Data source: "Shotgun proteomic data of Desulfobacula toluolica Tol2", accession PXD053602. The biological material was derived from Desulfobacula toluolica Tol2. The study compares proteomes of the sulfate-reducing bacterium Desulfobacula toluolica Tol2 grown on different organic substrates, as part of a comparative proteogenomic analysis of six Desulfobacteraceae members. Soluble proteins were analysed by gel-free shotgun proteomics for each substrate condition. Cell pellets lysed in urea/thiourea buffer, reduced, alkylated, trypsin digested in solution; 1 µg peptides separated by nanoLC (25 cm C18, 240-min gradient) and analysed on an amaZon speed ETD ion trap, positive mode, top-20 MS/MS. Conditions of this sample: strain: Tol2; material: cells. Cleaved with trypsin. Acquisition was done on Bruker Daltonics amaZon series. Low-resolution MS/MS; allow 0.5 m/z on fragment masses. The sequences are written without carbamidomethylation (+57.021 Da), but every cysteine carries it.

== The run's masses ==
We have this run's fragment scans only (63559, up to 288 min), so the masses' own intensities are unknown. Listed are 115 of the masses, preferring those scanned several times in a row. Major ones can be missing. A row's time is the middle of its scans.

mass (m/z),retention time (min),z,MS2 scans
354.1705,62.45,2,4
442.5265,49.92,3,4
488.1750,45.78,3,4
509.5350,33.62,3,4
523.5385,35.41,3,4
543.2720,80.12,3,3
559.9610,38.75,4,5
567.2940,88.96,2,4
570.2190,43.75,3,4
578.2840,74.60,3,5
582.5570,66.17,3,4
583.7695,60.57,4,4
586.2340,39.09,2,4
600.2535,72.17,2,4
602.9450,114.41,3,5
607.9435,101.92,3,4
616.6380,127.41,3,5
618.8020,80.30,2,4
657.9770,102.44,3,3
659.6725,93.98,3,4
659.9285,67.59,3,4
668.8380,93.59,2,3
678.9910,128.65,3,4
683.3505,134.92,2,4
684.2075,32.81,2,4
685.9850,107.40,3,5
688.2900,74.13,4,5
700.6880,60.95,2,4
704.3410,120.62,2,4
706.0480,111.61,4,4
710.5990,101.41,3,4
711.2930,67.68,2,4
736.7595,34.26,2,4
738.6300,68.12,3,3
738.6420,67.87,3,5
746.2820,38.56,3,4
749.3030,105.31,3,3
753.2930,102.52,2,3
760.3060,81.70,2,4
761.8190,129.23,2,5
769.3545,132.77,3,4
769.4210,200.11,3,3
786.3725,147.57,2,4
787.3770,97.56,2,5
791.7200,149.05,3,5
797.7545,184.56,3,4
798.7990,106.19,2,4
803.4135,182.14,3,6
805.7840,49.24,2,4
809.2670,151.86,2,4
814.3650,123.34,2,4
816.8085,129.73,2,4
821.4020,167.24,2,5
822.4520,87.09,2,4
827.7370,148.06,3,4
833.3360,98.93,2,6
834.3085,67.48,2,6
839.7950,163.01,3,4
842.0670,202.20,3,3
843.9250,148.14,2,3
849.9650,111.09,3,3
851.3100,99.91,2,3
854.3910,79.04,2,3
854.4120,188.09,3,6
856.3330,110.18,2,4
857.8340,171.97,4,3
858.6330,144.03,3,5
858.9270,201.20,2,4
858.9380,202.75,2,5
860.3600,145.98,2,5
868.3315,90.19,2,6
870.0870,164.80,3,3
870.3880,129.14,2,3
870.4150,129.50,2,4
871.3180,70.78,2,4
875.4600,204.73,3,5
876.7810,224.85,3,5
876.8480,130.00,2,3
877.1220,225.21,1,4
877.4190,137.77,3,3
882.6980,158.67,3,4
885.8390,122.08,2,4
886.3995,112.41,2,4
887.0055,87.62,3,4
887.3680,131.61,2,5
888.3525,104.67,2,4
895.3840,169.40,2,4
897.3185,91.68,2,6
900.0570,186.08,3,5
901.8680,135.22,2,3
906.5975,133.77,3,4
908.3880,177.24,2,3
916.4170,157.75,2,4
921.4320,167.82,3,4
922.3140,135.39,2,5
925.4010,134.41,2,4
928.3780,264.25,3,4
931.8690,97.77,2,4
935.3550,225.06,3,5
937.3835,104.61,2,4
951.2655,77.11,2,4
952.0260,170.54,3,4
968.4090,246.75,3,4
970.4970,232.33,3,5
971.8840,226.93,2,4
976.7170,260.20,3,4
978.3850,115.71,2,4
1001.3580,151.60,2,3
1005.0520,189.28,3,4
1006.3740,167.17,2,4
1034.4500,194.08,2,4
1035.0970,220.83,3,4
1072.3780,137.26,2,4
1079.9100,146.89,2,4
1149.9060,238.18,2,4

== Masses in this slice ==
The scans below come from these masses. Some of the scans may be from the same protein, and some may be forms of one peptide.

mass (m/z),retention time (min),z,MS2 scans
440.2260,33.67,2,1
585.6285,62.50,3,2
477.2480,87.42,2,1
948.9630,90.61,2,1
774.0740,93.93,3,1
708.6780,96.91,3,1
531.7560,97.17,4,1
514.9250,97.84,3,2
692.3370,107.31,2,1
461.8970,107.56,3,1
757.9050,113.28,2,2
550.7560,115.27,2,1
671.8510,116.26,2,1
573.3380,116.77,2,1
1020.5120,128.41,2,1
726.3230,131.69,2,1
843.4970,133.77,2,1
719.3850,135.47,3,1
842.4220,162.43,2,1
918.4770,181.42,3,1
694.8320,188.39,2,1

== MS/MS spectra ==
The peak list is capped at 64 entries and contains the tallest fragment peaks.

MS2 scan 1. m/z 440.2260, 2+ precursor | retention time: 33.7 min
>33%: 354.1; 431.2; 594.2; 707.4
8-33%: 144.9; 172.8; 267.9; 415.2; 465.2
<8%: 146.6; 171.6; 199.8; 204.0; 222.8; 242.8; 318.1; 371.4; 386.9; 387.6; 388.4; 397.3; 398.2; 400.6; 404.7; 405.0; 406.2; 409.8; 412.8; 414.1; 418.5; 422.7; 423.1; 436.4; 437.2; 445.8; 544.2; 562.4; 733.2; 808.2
Ranked matches:
1. ATIEFNGK: 0.99
Source protein: DsrC: sulfite reductase, dissimilatory-type, gamma subunit (dsrC, K0N9I4)
Interpreted peaks: 144.9 = a2; 172.8 = b2; 267.9 = b3-H2O; 318.1 = y3; 354.1 = y6++; 398.2 = b4-NH3; 404.7 = y7++; 415.2 = b4; 431.2 = precursor-H2O++; 465.2 = y4; 562.4 = b5; 594.2 = y5; 707.4 = y6; 733.2 = b7

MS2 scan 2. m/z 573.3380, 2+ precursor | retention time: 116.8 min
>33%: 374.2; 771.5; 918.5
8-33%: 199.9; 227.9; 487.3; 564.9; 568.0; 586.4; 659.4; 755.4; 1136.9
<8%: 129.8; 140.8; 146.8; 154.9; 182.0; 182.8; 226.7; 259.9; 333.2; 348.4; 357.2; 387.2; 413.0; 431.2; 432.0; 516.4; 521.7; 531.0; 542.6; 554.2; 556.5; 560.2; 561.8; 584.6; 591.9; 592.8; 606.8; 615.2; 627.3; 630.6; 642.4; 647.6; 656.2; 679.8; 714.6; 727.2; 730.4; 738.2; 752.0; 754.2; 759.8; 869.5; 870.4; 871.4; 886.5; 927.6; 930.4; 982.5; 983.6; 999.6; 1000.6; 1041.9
Ranked matches:
1. NIFGQVLNIK: 0.99
Source protein: Pyruvate:ferredoxin oxidoreductase (nifJ, K0NT64)
Interpreted peaks: 374.2 = y3; 487.3 = y4; 560.2 = b5; 586.4 = y5; 642.4 = b6-NH3; 659.4 = b6; 714.6 = y6; 755.4 = b7-NH3; 771.5 = y7; 886.5 = b8; 918.5 = y8; 999.6 = b9; 1000.6 = b9 iso1

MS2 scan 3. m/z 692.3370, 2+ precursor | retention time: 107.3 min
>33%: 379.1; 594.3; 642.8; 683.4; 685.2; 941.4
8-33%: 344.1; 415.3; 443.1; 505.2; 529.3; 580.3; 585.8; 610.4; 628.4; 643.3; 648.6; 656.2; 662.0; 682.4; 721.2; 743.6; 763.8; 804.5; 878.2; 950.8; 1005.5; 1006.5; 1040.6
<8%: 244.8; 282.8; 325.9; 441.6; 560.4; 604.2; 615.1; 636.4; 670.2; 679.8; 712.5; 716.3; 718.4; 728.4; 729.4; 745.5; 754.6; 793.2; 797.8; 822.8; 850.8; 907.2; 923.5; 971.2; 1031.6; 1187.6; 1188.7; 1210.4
Ranked matches:
1. VPFVHFYDGFR: 0.99
Source protein: Pyruvate:ferredoxin oxidoreductase (nifJ, K0NT64)
Interpreted peaks: 344.1 = b3; 379.1 = y3; 415.3 = a4; 443.1 = b4; 580.3 = b5; 594.3 = y9++; 642.8 = y10++; 683.4 = precursor-H2O++; 804.5 = y6; 923.5 = y7-H2O; 941.4 = y7; 1005.5 = b8; 1006.5 = b8 iso1; 1040.6 = y8; 1187.6 = y9

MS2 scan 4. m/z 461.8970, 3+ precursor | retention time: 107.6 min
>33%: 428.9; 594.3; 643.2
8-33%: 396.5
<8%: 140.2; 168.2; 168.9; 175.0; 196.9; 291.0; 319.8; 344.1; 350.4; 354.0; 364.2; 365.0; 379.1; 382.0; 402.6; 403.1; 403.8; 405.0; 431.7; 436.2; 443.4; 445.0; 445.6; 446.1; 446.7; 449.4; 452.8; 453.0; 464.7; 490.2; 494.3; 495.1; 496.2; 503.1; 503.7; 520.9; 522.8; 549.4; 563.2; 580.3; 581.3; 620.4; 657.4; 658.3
Same neutral mass as scan 3, at another charge and at about the same time. Shared peaks include that scan's b3, b4, b5, y3, y9++ and y10++.
Ranked matches:
1. VPFVHFYDGFR: 0.99
Source protein: Pyruvate:ferredoxin oxidoreductase (nifJ, K0NT64)
Interpreted peaks: 344.1 = b3; 364.2 = b6++; 379.1 = y3; 396.5 = y9+++; 428.9 = y10+++; 443.4 = b4; 520.9 = y8++; 580.3 = b5; 581.3 = b5 iso1; 594.3 = y9++; 643.2 = y10++; 657.4 = y5; 658.3 = y5 iso1

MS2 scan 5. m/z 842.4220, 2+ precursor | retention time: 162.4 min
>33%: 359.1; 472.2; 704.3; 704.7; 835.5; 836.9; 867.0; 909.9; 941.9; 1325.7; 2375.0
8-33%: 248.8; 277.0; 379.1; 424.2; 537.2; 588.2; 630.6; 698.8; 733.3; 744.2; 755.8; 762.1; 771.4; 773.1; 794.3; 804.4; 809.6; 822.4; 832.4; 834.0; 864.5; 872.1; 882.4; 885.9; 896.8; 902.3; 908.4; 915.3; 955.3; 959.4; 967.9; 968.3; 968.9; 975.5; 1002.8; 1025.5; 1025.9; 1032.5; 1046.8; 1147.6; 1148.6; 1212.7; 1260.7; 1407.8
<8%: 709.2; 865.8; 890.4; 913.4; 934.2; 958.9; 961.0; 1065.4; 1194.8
Ranked matches:
1. YLFIN[Deamidated]GGFAEVLPDK: 0.99
Source protein: ATP synthase epsilon chain (atpC, K0NJS5)
Interpreted peaks: 359.1 = y3; 424.2 = b3; 472.2 = y4; 537.2 = b4; 704.3 = y13++; 709.2 = b6; 771.4 = y7; 913.4 = b8; 975.5 = y9; 1032.5 = y10; 1147.6 = y11; 1148.6 = y11 iso1; 1212.7 = b11; 1260.7 = y12; 1325.7 = b12; 1407.8 = y13

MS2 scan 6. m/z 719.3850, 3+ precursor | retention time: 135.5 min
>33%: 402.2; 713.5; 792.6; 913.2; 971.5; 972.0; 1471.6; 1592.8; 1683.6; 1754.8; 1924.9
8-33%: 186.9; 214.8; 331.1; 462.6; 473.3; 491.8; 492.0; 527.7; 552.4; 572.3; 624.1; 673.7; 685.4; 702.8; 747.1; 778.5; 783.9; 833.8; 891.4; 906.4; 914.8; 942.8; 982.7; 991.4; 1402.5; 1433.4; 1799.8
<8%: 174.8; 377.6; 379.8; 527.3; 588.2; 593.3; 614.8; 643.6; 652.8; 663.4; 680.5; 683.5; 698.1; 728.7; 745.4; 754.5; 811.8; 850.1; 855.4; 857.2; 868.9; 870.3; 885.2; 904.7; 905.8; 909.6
Ranked matches:
1. TIGEYVFVGHAPMAVNIPLK: 0.99
Source protein: Rhodanese-like protein (TOL2_C05230, K0NCU6)
Interpreted peaks: 186.9 = a2; 214.8 = b2; 377.6 = y7++; 491.8 = y9++; 527.7 = y10++; 552.4 = b10++; 588.2 = b11++; 624.1 = y12++; 663.4 = b6; 673.7 = y13++; 683.5 = y6; 713.5 = precursor-H2O+++; 747.1 = y14++; 754.5 = y7; 885.2 = y8; 891.4 = b8-H2O or b17-H2O++; 909.6 = b8; 942.8 = y17++; 971.5 = y18++; 982.7 = y9; 1402.5 = b13; 1592.8 = y15; 1799.8 = b17

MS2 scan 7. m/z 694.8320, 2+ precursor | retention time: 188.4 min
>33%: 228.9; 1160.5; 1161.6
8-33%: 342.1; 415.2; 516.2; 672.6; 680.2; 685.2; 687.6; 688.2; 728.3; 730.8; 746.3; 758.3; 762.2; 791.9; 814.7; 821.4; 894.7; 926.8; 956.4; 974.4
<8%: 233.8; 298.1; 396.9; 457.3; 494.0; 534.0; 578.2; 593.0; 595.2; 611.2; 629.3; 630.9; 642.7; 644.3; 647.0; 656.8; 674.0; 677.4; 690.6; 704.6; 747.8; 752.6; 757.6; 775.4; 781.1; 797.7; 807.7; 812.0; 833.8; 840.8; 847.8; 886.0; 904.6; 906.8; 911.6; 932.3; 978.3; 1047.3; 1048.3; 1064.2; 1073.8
Ranked matches:
1. DVTVTDDWDLPI: 0.99
Source protein: Prepilin-type N-terminal cleavage/methylation domain-containing protein (TOL2_C07060, K0NDK9)
Interpreted peaks: 228.9 = y2; 298.1 = b3-H2O; 342.1 = y3; 415.2 = b4; 457.3 = y4; 516.2 = b5; 728.3 = b7-H2O; 746.3 = b7; 758.3 = y6; 932.3 = b8; 956.4 = y8-H2O; 974.4 = y8; 1047.3 = b9; 1048.3 = b9 iso1; 1160.5 = b10; 1161.6 = b10 iso1

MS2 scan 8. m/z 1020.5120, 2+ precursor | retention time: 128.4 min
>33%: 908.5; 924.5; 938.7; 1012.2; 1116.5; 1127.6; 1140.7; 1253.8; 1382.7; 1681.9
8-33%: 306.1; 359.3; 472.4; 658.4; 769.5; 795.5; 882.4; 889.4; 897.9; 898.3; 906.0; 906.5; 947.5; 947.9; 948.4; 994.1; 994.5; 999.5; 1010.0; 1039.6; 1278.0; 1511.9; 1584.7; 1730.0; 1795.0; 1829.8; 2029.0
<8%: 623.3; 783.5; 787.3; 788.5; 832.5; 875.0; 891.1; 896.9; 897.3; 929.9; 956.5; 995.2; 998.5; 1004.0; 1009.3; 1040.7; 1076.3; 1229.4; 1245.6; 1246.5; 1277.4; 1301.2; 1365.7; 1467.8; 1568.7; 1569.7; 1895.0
Ranked matches:
1. TQEGIEELTDEHWLLVK: 0.99
Source protein: DsrC: sulfite reductase, dissimilatory-type, gamma subunit (dsrC, K0N9I4)
Interpreted peaks: 359.3 = y3 or b3; 472.4 = y4; 658.4 = b6 or y5; 769.5 = b7-H2O; 787.3 = b7; 795.5 = y6; 882.4 = b8-H2O; 896.9 = y15-H2O++; 897.9 = b15++; 906.5 = y15++; 924.5 = y7; 947.5 = b16++; 1039.6 = y8; 1040.7 = y8 iso1; 1116.5 = b10; 1140.7 = y9; 1245.6 = b11; 1253.8 = y10; 1382.7 = y11 or b12; 1511.9 = y12; 1568.7 = b13; 1569.7 = b13 iso1; 1681.9 = y14; 1795.0 = b15

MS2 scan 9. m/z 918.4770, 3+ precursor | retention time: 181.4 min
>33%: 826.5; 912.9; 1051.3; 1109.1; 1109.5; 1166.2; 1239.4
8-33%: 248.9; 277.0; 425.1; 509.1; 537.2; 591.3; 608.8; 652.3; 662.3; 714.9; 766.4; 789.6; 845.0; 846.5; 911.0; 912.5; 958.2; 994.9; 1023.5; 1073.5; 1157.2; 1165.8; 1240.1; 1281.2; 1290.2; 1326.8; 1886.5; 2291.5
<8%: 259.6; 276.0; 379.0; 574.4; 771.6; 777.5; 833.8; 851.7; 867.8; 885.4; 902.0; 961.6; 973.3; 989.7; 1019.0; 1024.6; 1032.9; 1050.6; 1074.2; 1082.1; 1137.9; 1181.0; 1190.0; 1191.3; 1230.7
Ranked matches:
1. YLFIN[Deamidated]GGFAEVLPDKVTILAESAER: 0.98
Source protein: ATP synthase epsilon chain (atpC, K0NJS5)
Interpreted peaks: 277.0 = b2; 537.2 = b4; 574.4 = y5-NH3; 591.3 = y5; 652.3 = b5; 662.3 = y6; 714.9 = y13++; 766.4 = b7; 777.5 = y22+++; 826.5 = y23+++; 833.8 = b15++; 912.9 = precursor-H2O+++; 994.9 = y18++; 1023.5 = y19++; 1051.3 = y20++; 1073.5 = b20-NH3++ or b20-H2O++; 1082.1 = b20++; 1109.1 = y21++; 1137.9 = b21-H2O++; 1165.8 = y22++; 1181.0 = b22-H2O++; 1190.0 = b22++; 1239.4 = y23++; 1281.2 = b24-H2O++; 1290.2 = b24++

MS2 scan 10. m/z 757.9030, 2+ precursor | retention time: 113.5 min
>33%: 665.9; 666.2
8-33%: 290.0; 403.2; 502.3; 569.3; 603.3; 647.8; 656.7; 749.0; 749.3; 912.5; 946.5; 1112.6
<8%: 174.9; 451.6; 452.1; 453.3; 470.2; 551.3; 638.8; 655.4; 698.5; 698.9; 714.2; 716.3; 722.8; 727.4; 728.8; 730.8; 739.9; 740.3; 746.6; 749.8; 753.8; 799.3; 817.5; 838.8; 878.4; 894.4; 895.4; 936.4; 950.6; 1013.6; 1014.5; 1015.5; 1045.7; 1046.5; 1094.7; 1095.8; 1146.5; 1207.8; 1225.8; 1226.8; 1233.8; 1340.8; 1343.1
Ranked matches:
1. ALPSTVETITVLDR: 0.99
Source protein: Pyruvate:ferredoxin oxidoreductase (nifJ, K0NT64)
Interpreted peaks: 290.0 = y2; 403.2 = y3; 470.2 = b5; 502.3 = y4; 551.3 = b6-H2O; 569.3 = b6; 603.3 = y5; 665.9 = y12++; 716.3 = y6; 749.0 = precursor-H2O++; 799.3 = b8; 817.5 = y7; 894.4 = b9-H2O; 895.4 = b9-H2O iso1; 912.5 = b9; 946.5 = y8; 1013.6 = b10; 1014.5 = b10 iso1; 1045.7 = y9; 1046.5 = y9 iso1; 1094.7 = b11-H2O; 1112.6 = b11; 1225.8 = b12; 1340.8 = b13

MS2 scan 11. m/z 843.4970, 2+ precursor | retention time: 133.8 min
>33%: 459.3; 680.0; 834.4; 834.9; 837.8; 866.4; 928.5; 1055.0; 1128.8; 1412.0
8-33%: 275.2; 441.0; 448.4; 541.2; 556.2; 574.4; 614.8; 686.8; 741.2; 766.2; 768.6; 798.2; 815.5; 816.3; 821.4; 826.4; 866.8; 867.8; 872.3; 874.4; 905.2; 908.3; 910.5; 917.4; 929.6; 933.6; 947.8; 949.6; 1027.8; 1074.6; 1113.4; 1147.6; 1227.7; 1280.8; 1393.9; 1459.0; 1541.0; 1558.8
Ranked matches:
1. LSEEVTVLIQDALKK: 0.95
Source protein: Conserved uncharacterized protein (TOL2_C25060, K0NPC1)
Interpreted peaks: 275.2 = y2; 459.3 = b4 or y4; 574.4 = y5; 614.8 = y11++; 815.5 = y7; 834.4 = precursor-H2O++; 928.5 = y8; 929.6 = y8 iso1; 1027.8 = y9; 1128.8 = y10; 1227.7 = b11 or y11; 1280.8 = b12-H2O; 1393.9 = b13-H2O; 1412.0 = b13

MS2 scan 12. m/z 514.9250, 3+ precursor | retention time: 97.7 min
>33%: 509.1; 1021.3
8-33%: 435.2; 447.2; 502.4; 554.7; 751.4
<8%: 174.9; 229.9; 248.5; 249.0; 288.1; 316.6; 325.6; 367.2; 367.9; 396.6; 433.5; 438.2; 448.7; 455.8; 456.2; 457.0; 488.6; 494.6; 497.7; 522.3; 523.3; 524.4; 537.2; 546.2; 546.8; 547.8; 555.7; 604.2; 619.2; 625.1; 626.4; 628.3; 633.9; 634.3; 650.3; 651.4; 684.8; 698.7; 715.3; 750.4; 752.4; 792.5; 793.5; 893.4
Ranked matches:
1. LYRPFDTQSFLR: 0.99
Source protein: Pyruvate:ferredoxin oxidoreductase (nifJ, K0NT64)
Interpreted peaks: 249.0 = a2; 288.1 = y2; 325.6 = y5++; 396.6 = b6++; 435.2 = y3; 438.2 = b7-H2O++; 447.2 = b7++; 502.4 = b8-H2O++ or a4; 509.1 = precursor-H2O+++; 522.3 = y4; 554.7 = b9++; 633.9 = y10++; 650.3 = y5; 684.8 = b11++; 751.4 = y6; 752.4 = y6 iso1; 792.5 = b6; 793.5 = b6 iso1; 893.4 = b7; 1021.3 = b8

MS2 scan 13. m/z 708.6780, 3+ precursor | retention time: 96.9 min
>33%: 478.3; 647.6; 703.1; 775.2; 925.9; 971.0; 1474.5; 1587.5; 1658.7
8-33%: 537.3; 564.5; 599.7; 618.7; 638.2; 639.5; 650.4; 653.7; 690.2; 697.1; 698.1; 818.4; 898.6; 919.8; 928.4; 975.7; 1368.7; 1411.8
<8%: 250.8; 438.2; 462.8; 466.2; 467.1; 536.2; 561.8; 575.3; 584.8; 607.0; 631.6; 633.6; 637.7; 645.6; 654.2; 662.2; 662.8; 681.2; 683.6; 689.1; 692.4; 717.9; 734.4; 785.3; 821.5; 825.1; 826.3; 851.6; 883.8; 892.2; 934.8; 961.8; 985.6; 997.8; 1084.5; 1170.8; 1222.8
Ranked matches:
1. AISGHALSIFGDHQDVMAVR: 0.99
Source protein: Pyruvate:ferredoxin oxidoreductase (nifJ, K0NT64)
Interpreted peaks: 438.2 = a5; 466.2 = b5; 478.3 = y8++; 537.3 = b6; 564.5 = y10++; 575.3 = y5; 599.7 = y16+++; 618.7 = y17+++; 638.2 = y11++; 647.6 = y18+++; 650.4 = b7; 653.7 = b13++; 690.2 = y6; 717.9 = b14++; 775.2 = b15++; 785.3 = y14-H2O++; 818.4 = y7; 825.1 = b16++; 898.6 = y16++; 925.9 = b18++; 975.7 = b19++; 1474.5 = y13; 1587.5 = y14; 1658.7 = y15

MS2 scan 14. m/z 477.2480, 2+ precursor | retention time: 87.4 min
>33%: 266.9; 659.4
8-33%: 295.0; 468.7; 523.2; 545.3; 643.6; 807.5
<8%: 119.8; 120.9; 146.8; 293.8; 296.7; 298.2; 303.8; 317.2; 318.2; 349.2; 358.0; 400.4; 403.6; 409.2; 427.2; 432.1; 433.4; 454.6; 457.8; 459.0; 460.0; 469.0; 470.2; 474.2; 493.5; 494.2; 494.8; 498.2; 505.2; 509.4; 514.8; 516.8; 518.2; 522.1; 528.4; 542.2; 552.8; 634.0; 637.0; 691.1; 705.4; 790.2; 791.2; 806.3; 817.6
Ranked matches:
1. FFNIDAVK: 0.98
Source protein: Pyruvate:ferredoxin oxidoreductase (nifJ, K0NT64)
Interpreted peaks: 266.9 = a2; 295.0 = b2; 317.2 = y3; 409.2 = b3; 432.1 = y4; 505.2 = b4-NH3; 522.1 = b4; 545.3 = y5; 659.4 = y6; 691.1 = b6-NH3; 790.2 = b7-NH3; 806.3 = y7; 807.5 = b7

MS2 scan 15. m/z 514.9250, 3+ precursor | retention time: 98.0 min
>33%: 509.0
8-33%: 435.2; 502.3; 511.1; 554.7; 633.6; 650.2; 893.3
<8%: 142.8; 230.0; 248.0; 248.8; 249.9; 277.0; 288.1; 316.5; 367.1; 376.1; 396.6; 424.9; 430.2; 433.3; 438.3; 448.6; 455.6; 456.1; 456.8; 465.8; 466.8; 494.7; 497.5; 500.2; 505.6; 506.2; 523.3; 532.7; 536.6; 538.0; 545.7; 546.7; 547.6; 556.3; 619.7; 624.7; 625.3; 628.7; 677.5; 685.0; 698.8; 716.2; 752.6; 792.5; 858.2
Same precursor as scan 12 and at about the same time. The peaks in common include that scan's b6++, b7, b9++, b11++, y2, y3, y5 and y10++.
Ranked matches:
1. LYRPFDTQSFLR: 0.99
Source protein: Pyruvate:ferredoxin oxidoreductase (nifJ, K0NT64)
Interpreted peaks: 288.1 = y2; 376.1 = y6++; 396.6 = b6++; 433.3 = b3; 435.2 = y3; 502.3 = b8-H2O++ or a4; 509.0 = precursor-H2O+++; 511.1 = b8++; 545.7 = b9-H2O++; 554.7 = b9++; 624.7 = y10-H2O++; 633.6 = y10++; 650.2 = y5; 685.0 = b11++; 792.5 = b6; 893.3 = b7

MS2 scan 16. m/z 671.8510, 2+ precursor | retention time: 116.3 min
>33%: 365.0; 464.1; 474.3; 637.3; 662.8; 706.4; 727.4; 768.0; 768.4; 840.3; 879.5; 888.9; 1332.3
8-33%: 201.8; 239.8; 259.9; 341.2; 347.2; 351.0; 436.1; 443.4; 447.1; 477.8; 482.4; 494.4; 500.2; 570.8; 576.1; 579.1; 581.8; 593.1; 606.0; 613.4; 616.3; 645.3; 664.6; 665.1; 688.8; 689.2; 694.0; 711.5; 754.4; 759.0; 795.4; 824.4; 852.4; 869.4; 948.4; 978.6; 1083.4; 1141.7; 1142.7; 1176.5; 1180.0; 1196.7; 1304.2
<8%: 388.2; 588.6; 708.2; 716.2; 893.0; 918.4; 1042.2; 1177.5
Ranked matches:
1. SNYVEIYDVLK: 0.99
Source protein: Pyruvate:ferredoxin oxidoreductase (nifJ, K0NT64)
Interpreted peaks: 341.2 = y3-H2O; 347.2 = b3-H2O; 365.0 = b3; 436.1 = a4; 447.1 = b4-NH3; 464.1 = b4; 474.3 = y4; 576.1 = b5-NH3; 593.1 = b5; 637.3 = y5; 662.8 = precursor-H2O++; 689.2 = b6-NH3; 706.4 = b6; 852.4 = b7-NH3; 869.4 = b7; 879.5 = y7; 978.6 = y8; 1083.4 = b9; 1141.7 = y9; 1142.7 = y9 iso1; 1196.7 = b10

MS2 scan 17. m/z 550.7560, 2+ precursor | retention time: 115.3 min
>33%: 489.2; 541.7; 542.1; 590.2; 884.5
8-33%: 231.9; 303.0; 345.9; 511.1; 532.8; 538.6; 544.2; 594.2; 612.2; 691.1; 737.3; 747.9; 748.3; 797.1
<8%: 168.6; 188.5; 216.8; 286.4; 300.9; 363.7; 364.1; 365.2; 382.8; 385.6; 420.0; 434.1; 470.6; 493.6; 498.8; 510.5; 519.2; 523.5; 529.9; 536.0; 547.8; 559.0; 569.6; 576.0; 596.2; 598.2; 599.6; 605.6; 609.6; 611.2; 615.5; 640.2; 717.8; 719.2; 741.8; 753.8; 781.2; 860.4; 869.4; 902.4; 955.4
Ranked matches:
1. DTFFTWAGR: 0.99
Source protein: Conserved uncharacterized protein (TOL2_C25060, K0NPC1)
Interpreted peaks: 231.9 = y2; 303.0 = y3; 345.9 = b3-H2O; 364.1 = b3; 489.2 = y4; 511.1 = b4; 541.7 = precursor-H2O++; 590.2 = y5; 594.2 = b5-H2O; 612.2 = b5; 719.2 = y6-H2O; 737.3 = y6; 869.4 = b7; 884.5 = y7

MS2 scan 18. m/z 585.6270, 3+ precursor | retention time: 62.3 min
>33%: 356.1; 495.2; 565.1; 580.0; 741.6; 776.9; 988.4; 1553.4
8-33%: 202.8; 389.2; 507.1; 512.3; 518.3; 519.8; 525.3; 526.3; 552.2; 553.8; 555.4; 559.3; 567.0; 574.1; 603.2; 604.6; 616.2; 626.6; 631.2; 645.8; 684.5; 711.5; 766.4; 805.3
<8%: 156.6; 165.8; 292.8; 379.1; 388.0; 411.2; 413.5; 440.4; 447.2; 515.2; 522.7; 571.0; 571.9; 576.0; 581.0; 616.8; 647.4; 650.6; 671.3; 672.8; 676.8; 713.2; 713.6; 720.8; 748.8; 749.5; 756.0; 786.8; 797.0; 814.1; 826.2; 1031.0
Ranked matches:
1. TTAHLLEYDSVHGALK: 0.99
Source protein: Glyceraldehyde-3-phosphate dehydrogenase (gap, K0NNM3)
Interpreted peaks: 356.1 = y7++; 411.2 = b4; 495.2 = y9++; 518.3 = y14+++; 522.7 = b9++; 525.3 = y5; 552.2 = y15+++; 580.0 = precursor-H2O+++; 616.2 = y11++ or b11++; 672.8 = y12++; 684.5 = b12++; 711.5 = y7; 713.2 = b13++; 741.6 = y13++; 766.4 = b7; 776.9 = y14++; 805.3 = b15++

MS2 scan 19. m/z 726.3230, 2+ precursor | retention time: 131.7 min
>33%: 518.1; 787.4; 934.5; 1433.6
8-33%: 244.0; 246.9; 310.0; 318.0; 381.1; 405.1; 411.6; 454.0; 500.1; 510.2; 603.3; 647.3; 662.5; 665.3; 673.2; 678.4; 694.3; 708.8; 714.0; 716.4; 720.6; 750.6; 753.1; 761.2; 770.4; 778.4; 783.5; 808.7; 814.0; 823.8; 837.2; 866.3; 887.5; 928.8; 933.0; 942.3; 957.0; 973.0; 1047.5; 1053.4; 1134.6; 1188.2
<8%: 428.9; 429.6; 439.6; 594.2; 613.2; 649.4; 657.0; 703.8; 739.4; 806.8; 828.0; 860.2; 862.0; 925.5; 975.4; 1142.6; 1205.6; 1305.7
Ranked matches:
1. DMASLFNYEAYK: 0.99
Source protein: Pyruvate:ferredoxin oxidoreductase (nifJ, K0NT64)
Interpreted peaks: 310.0 = y2; 318.0 = b3; 381.1 = y3; 405.1 = b4; 500.1 = b5-H2O; 510.2 = y4; 518.1 = b5; 594.2 = y10-H2O++; 603.3 = y10++; 647.3 = b6-H2O; 665.3 = b6; 673.2 = y5; 761.2 = b7-H2O; 787.4 = y6; 934.5 = y7; 942.3 = b8; 1047.5 = y8; 1053.4 = b9-H2O; 1134.6 = y9; 1142.6 = b10; 1205.6 = y10; 1305.7 = b11

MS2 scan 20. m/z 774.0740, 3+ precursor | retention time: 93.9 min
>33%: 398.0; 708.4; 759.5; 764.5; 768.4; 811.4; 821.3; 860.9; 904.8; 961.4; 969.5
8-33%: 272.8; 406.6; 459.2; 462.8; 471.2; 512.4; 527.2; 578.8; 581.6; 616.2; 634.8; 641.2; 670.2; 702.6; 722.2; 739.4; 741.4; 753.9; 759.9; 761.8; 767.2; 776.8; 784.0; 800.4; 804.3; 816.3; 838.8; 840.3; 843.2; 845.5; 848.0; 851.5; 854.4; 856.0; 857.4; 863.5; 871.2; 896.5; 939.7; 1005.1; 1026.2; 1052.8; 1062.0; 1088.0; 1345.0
Ranked matches:
1. TPALEMKPLASQIEGQVENHK: 0.99
Source protein: Pyruvate:ferredoxin oxidoreductase (nifJ, K0NT64)
Interpreted peaks: 398.0 = y3; 512.4 = b5; 527.2 = y4; 634.8 = y11++ or b12++; 670.2 = y12++; 708.4 = y19+++; 768.4 = precursor-H2O+++; 784.0 = b15++; 811.4 = y7; 848.0 = b16++; 904.8 = y16++; 969.5 = y17++; 1026.2 = y18++; 1062.0 = y19++; 1088.0 = b20++

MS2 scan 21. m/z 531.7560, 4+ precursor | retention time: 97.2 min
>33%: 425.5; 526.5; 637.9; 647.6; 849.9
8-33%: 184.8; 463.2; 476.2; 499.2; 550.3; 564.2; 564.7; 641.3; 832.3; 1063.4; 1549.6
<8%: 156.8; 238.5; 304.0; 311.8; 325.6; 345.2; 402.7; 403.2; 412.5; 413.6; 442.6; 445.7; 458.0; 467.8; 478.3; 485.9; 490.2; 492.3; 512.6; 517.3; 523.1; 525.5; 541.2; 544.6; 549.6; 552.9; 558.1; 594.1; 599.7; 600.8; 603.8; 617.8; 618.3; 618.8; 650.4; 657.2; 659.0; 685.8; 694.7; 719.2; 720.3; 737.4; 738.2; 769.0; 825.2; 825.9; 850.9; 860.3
Same neutral mass as scan 13, in a different charge state and at about the same time. The peaks in common include scan 13's b7, y8++, y10++, y11++ and y18+++.
Ranked matches:
1. AISGHALSIFGDHQDVMAVR: 0.99
Source protein: Pyruvate:ferredoxin oxidoreductase (nifJ, K0NT64)
Interpreted peaks: 184.8 = b2; 325.6 = b7++; 345.2 = y3; 425.5 = y11+++ or b9++; 463.2 = y12+++; 476.2 = y4; 478.3 = y8++; 499.2 = b10++; 550.3 = b16+++; 564.2 = y10++; 637.9 = y11++; 641.3 = y18-H2O+++; 647.6 = y18+++; 650.4 = b7; 737.4 = b8; 832.3 = b9-H2O; 1549.6 = b15

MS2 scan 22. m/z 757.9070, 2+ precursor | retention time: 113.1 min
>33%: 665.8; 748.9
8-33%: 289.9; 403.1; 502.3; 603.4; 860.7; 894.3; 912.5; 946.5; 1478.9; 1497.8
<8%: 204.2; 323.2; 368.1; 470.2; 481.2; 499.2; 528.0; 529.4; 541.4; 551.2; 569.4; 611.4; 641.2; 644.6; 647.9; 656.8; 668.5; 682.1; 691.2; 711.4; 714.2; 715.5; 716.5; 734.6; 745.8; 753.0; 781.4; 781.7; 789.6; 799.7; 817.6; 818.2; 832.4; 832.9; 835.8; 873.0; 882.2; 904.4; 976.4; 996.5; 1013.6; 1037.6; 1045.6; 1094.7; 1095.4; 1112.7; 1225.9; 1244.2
Same precursor as scan 10 and at about the same time. Shared peaks include that scan's y2, y3, y4, y5, y7, y8, y9 and y12++.
Ranked matches:
1. ALPSTVETITVLDR: 0.99
Source protein: Pyruvate:ferredoxin oxidoreductase (nifJ, K0NT64)
Interpreted peaks: 289.9 = y2; 403.1 = y3; 470.2 = b5; 502.3 = y4; 541.4 = a6; 551.2 = b6-H2O; 569.4 = b6; 603.4 = y5; 665.8 = y12++; 748.9 = precursor-H2O++; 781.4 = b8-H2O; 817.6 = y7; 894.3 = b9-H2O; 912.5 = b9; 946.5 = y8; 1013.6 = b10; 1045.6 = y9; 1094.7 = b11-H2O; 1112.7 = b11; 1225.9 = b12

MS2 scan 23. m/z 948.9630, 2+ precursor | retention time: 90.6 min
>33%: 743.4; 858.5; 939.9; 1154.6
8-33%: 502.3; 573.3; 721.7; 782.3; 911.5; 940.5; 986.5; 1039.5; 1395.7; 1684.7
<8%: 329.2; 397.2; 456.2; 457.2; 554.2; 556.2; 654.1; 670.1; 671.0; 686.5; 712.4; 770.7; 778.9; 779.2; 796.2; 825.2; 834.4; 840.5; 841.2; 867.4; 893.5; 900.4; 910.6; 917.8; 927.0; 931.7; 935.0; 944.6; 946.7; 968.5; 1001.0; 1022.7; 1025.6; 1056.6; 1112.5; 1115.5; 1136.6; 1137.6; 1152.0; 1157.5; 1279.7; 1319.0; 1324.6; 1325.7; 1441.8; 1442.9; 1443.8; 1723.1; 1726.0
Ranked matches:
1. VLQDYYEKN[Deamidated]GIAPMVR: 0.99
Source protein: DsrC: sulfite reductase, dissimilatory-type, gamma subunit (dsrC, K0N9I4)
Interpreted peaks: 456.2 = b4; 502.3 = y4; 573.3 = y5; 686.5 = y6; 712.4 = y12-H2O++; 721.7 = y12++; 743.4 = y7; 778.9 = y13++; 782.3 = b6; 840.5 = y8-H2O; 858.5 = y8; 893.5 = b7-H2O; 911.5 = b7; 939.9 = precursor-H2O++; 986.5 = y9; 1039.5 = b8; 1115.5 = y10; 1136.6 = b9-H2O; 1137.6 = b9-NH3; 1154.6 = b9; 1324.6 = b11; 1395.7 = b12; 1441.8 = y12; 1442.9 = y12 iso1; 1684.7 = y14; 1723.1 = b15

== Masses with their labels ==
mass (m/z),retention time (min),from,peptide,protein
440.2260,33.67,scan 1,ATIEFNGK,dsrC
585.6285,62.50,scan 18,TTAHLLEYDSVHGALK,gap
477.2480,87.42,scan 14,FFNIDAVK,nifJ
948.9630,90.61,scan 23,VLQDYYEKN[Deamidated]GIAPMVR,dsrC
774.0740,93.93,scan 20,TPALEMKPLASQIEGQVENHK,nifJ
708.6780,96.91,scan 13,AISGHALSIFGDHQDVMAVR,nifJ
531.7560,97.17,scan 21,AISGHALSIFGDHQDVMAVR,nifJ
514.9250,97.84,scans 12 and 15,LYRPFDTQSFLR,nifJ
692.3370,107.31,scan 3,VPFVHFYDGFR,nifJ
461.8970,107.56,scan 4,VPFVHFYDGFR,nifJ
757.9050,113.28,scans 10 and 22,ALPSTVETITVLDR,nifJ
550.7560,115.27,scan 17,DTFFTWAGR,Conserved uncharacterized protein (K0NPC1)
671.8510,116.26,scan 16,SNYVEIYDVLK,nifJ
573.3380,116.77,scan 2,NIFGQVLNIK,nifJ
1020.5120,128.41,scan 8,TQEGIEELTDEHWLLVK,dsrC
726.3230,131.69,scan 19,DMASLFNYEAYK,nifJ
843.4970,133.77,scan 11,LSEEVTVLIQDALKK,Conserved uncharacterized protein (K0NPC1)
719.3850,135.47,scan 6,TIGEYVFVGHAPMAVNIPLK,Rhodanese-like protein (K0NCU6)
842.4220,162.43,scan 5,YLFIN[Deamidated]GGFAEVLPDK,atpC
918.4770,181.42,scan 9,YLFIN[Deamidated]GGFAEVLPDKVTILAESAER,atpC
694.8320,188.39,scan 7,DVTVTDDWDLPI,Prepilin-type N-terminal cleavage/methylation domain-containing protein (K0NDK9)

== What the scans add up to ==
- Scans 1, 8 and 23: 3 peptides of DsrC: sulfite reductase, dissimilatory-type, gamma subunit (dsrC, K0N9I4). These scans cover residues 2-9 and 35-67 of its 105 residues.
- Scans 2, 3, 4, 10, 12, 13, 14, 15, 16, 19, 20, 21 and 22: 9 peptides of Pyruvate:ferredoxin oxidoreductase (nifJ, K0NT64). These scans cover residues 50-59, 115-134, 165-175, 190-201, 304-329, 491-501, 539-546 and 757-777 of its 1172 residues.
- Scans 5 and 9: 2 peptides of ATP synthase epsilon chain (atpC, K0NJS5). These scans cover residues 62-86 of its 135 residues.
- Scans 11 and 17: 2 peptides of Conserved uncharacterized protein (TOL2_C25060, K0NPC1). These scans cover residues 23-31 and 50-64 of its 69 residues.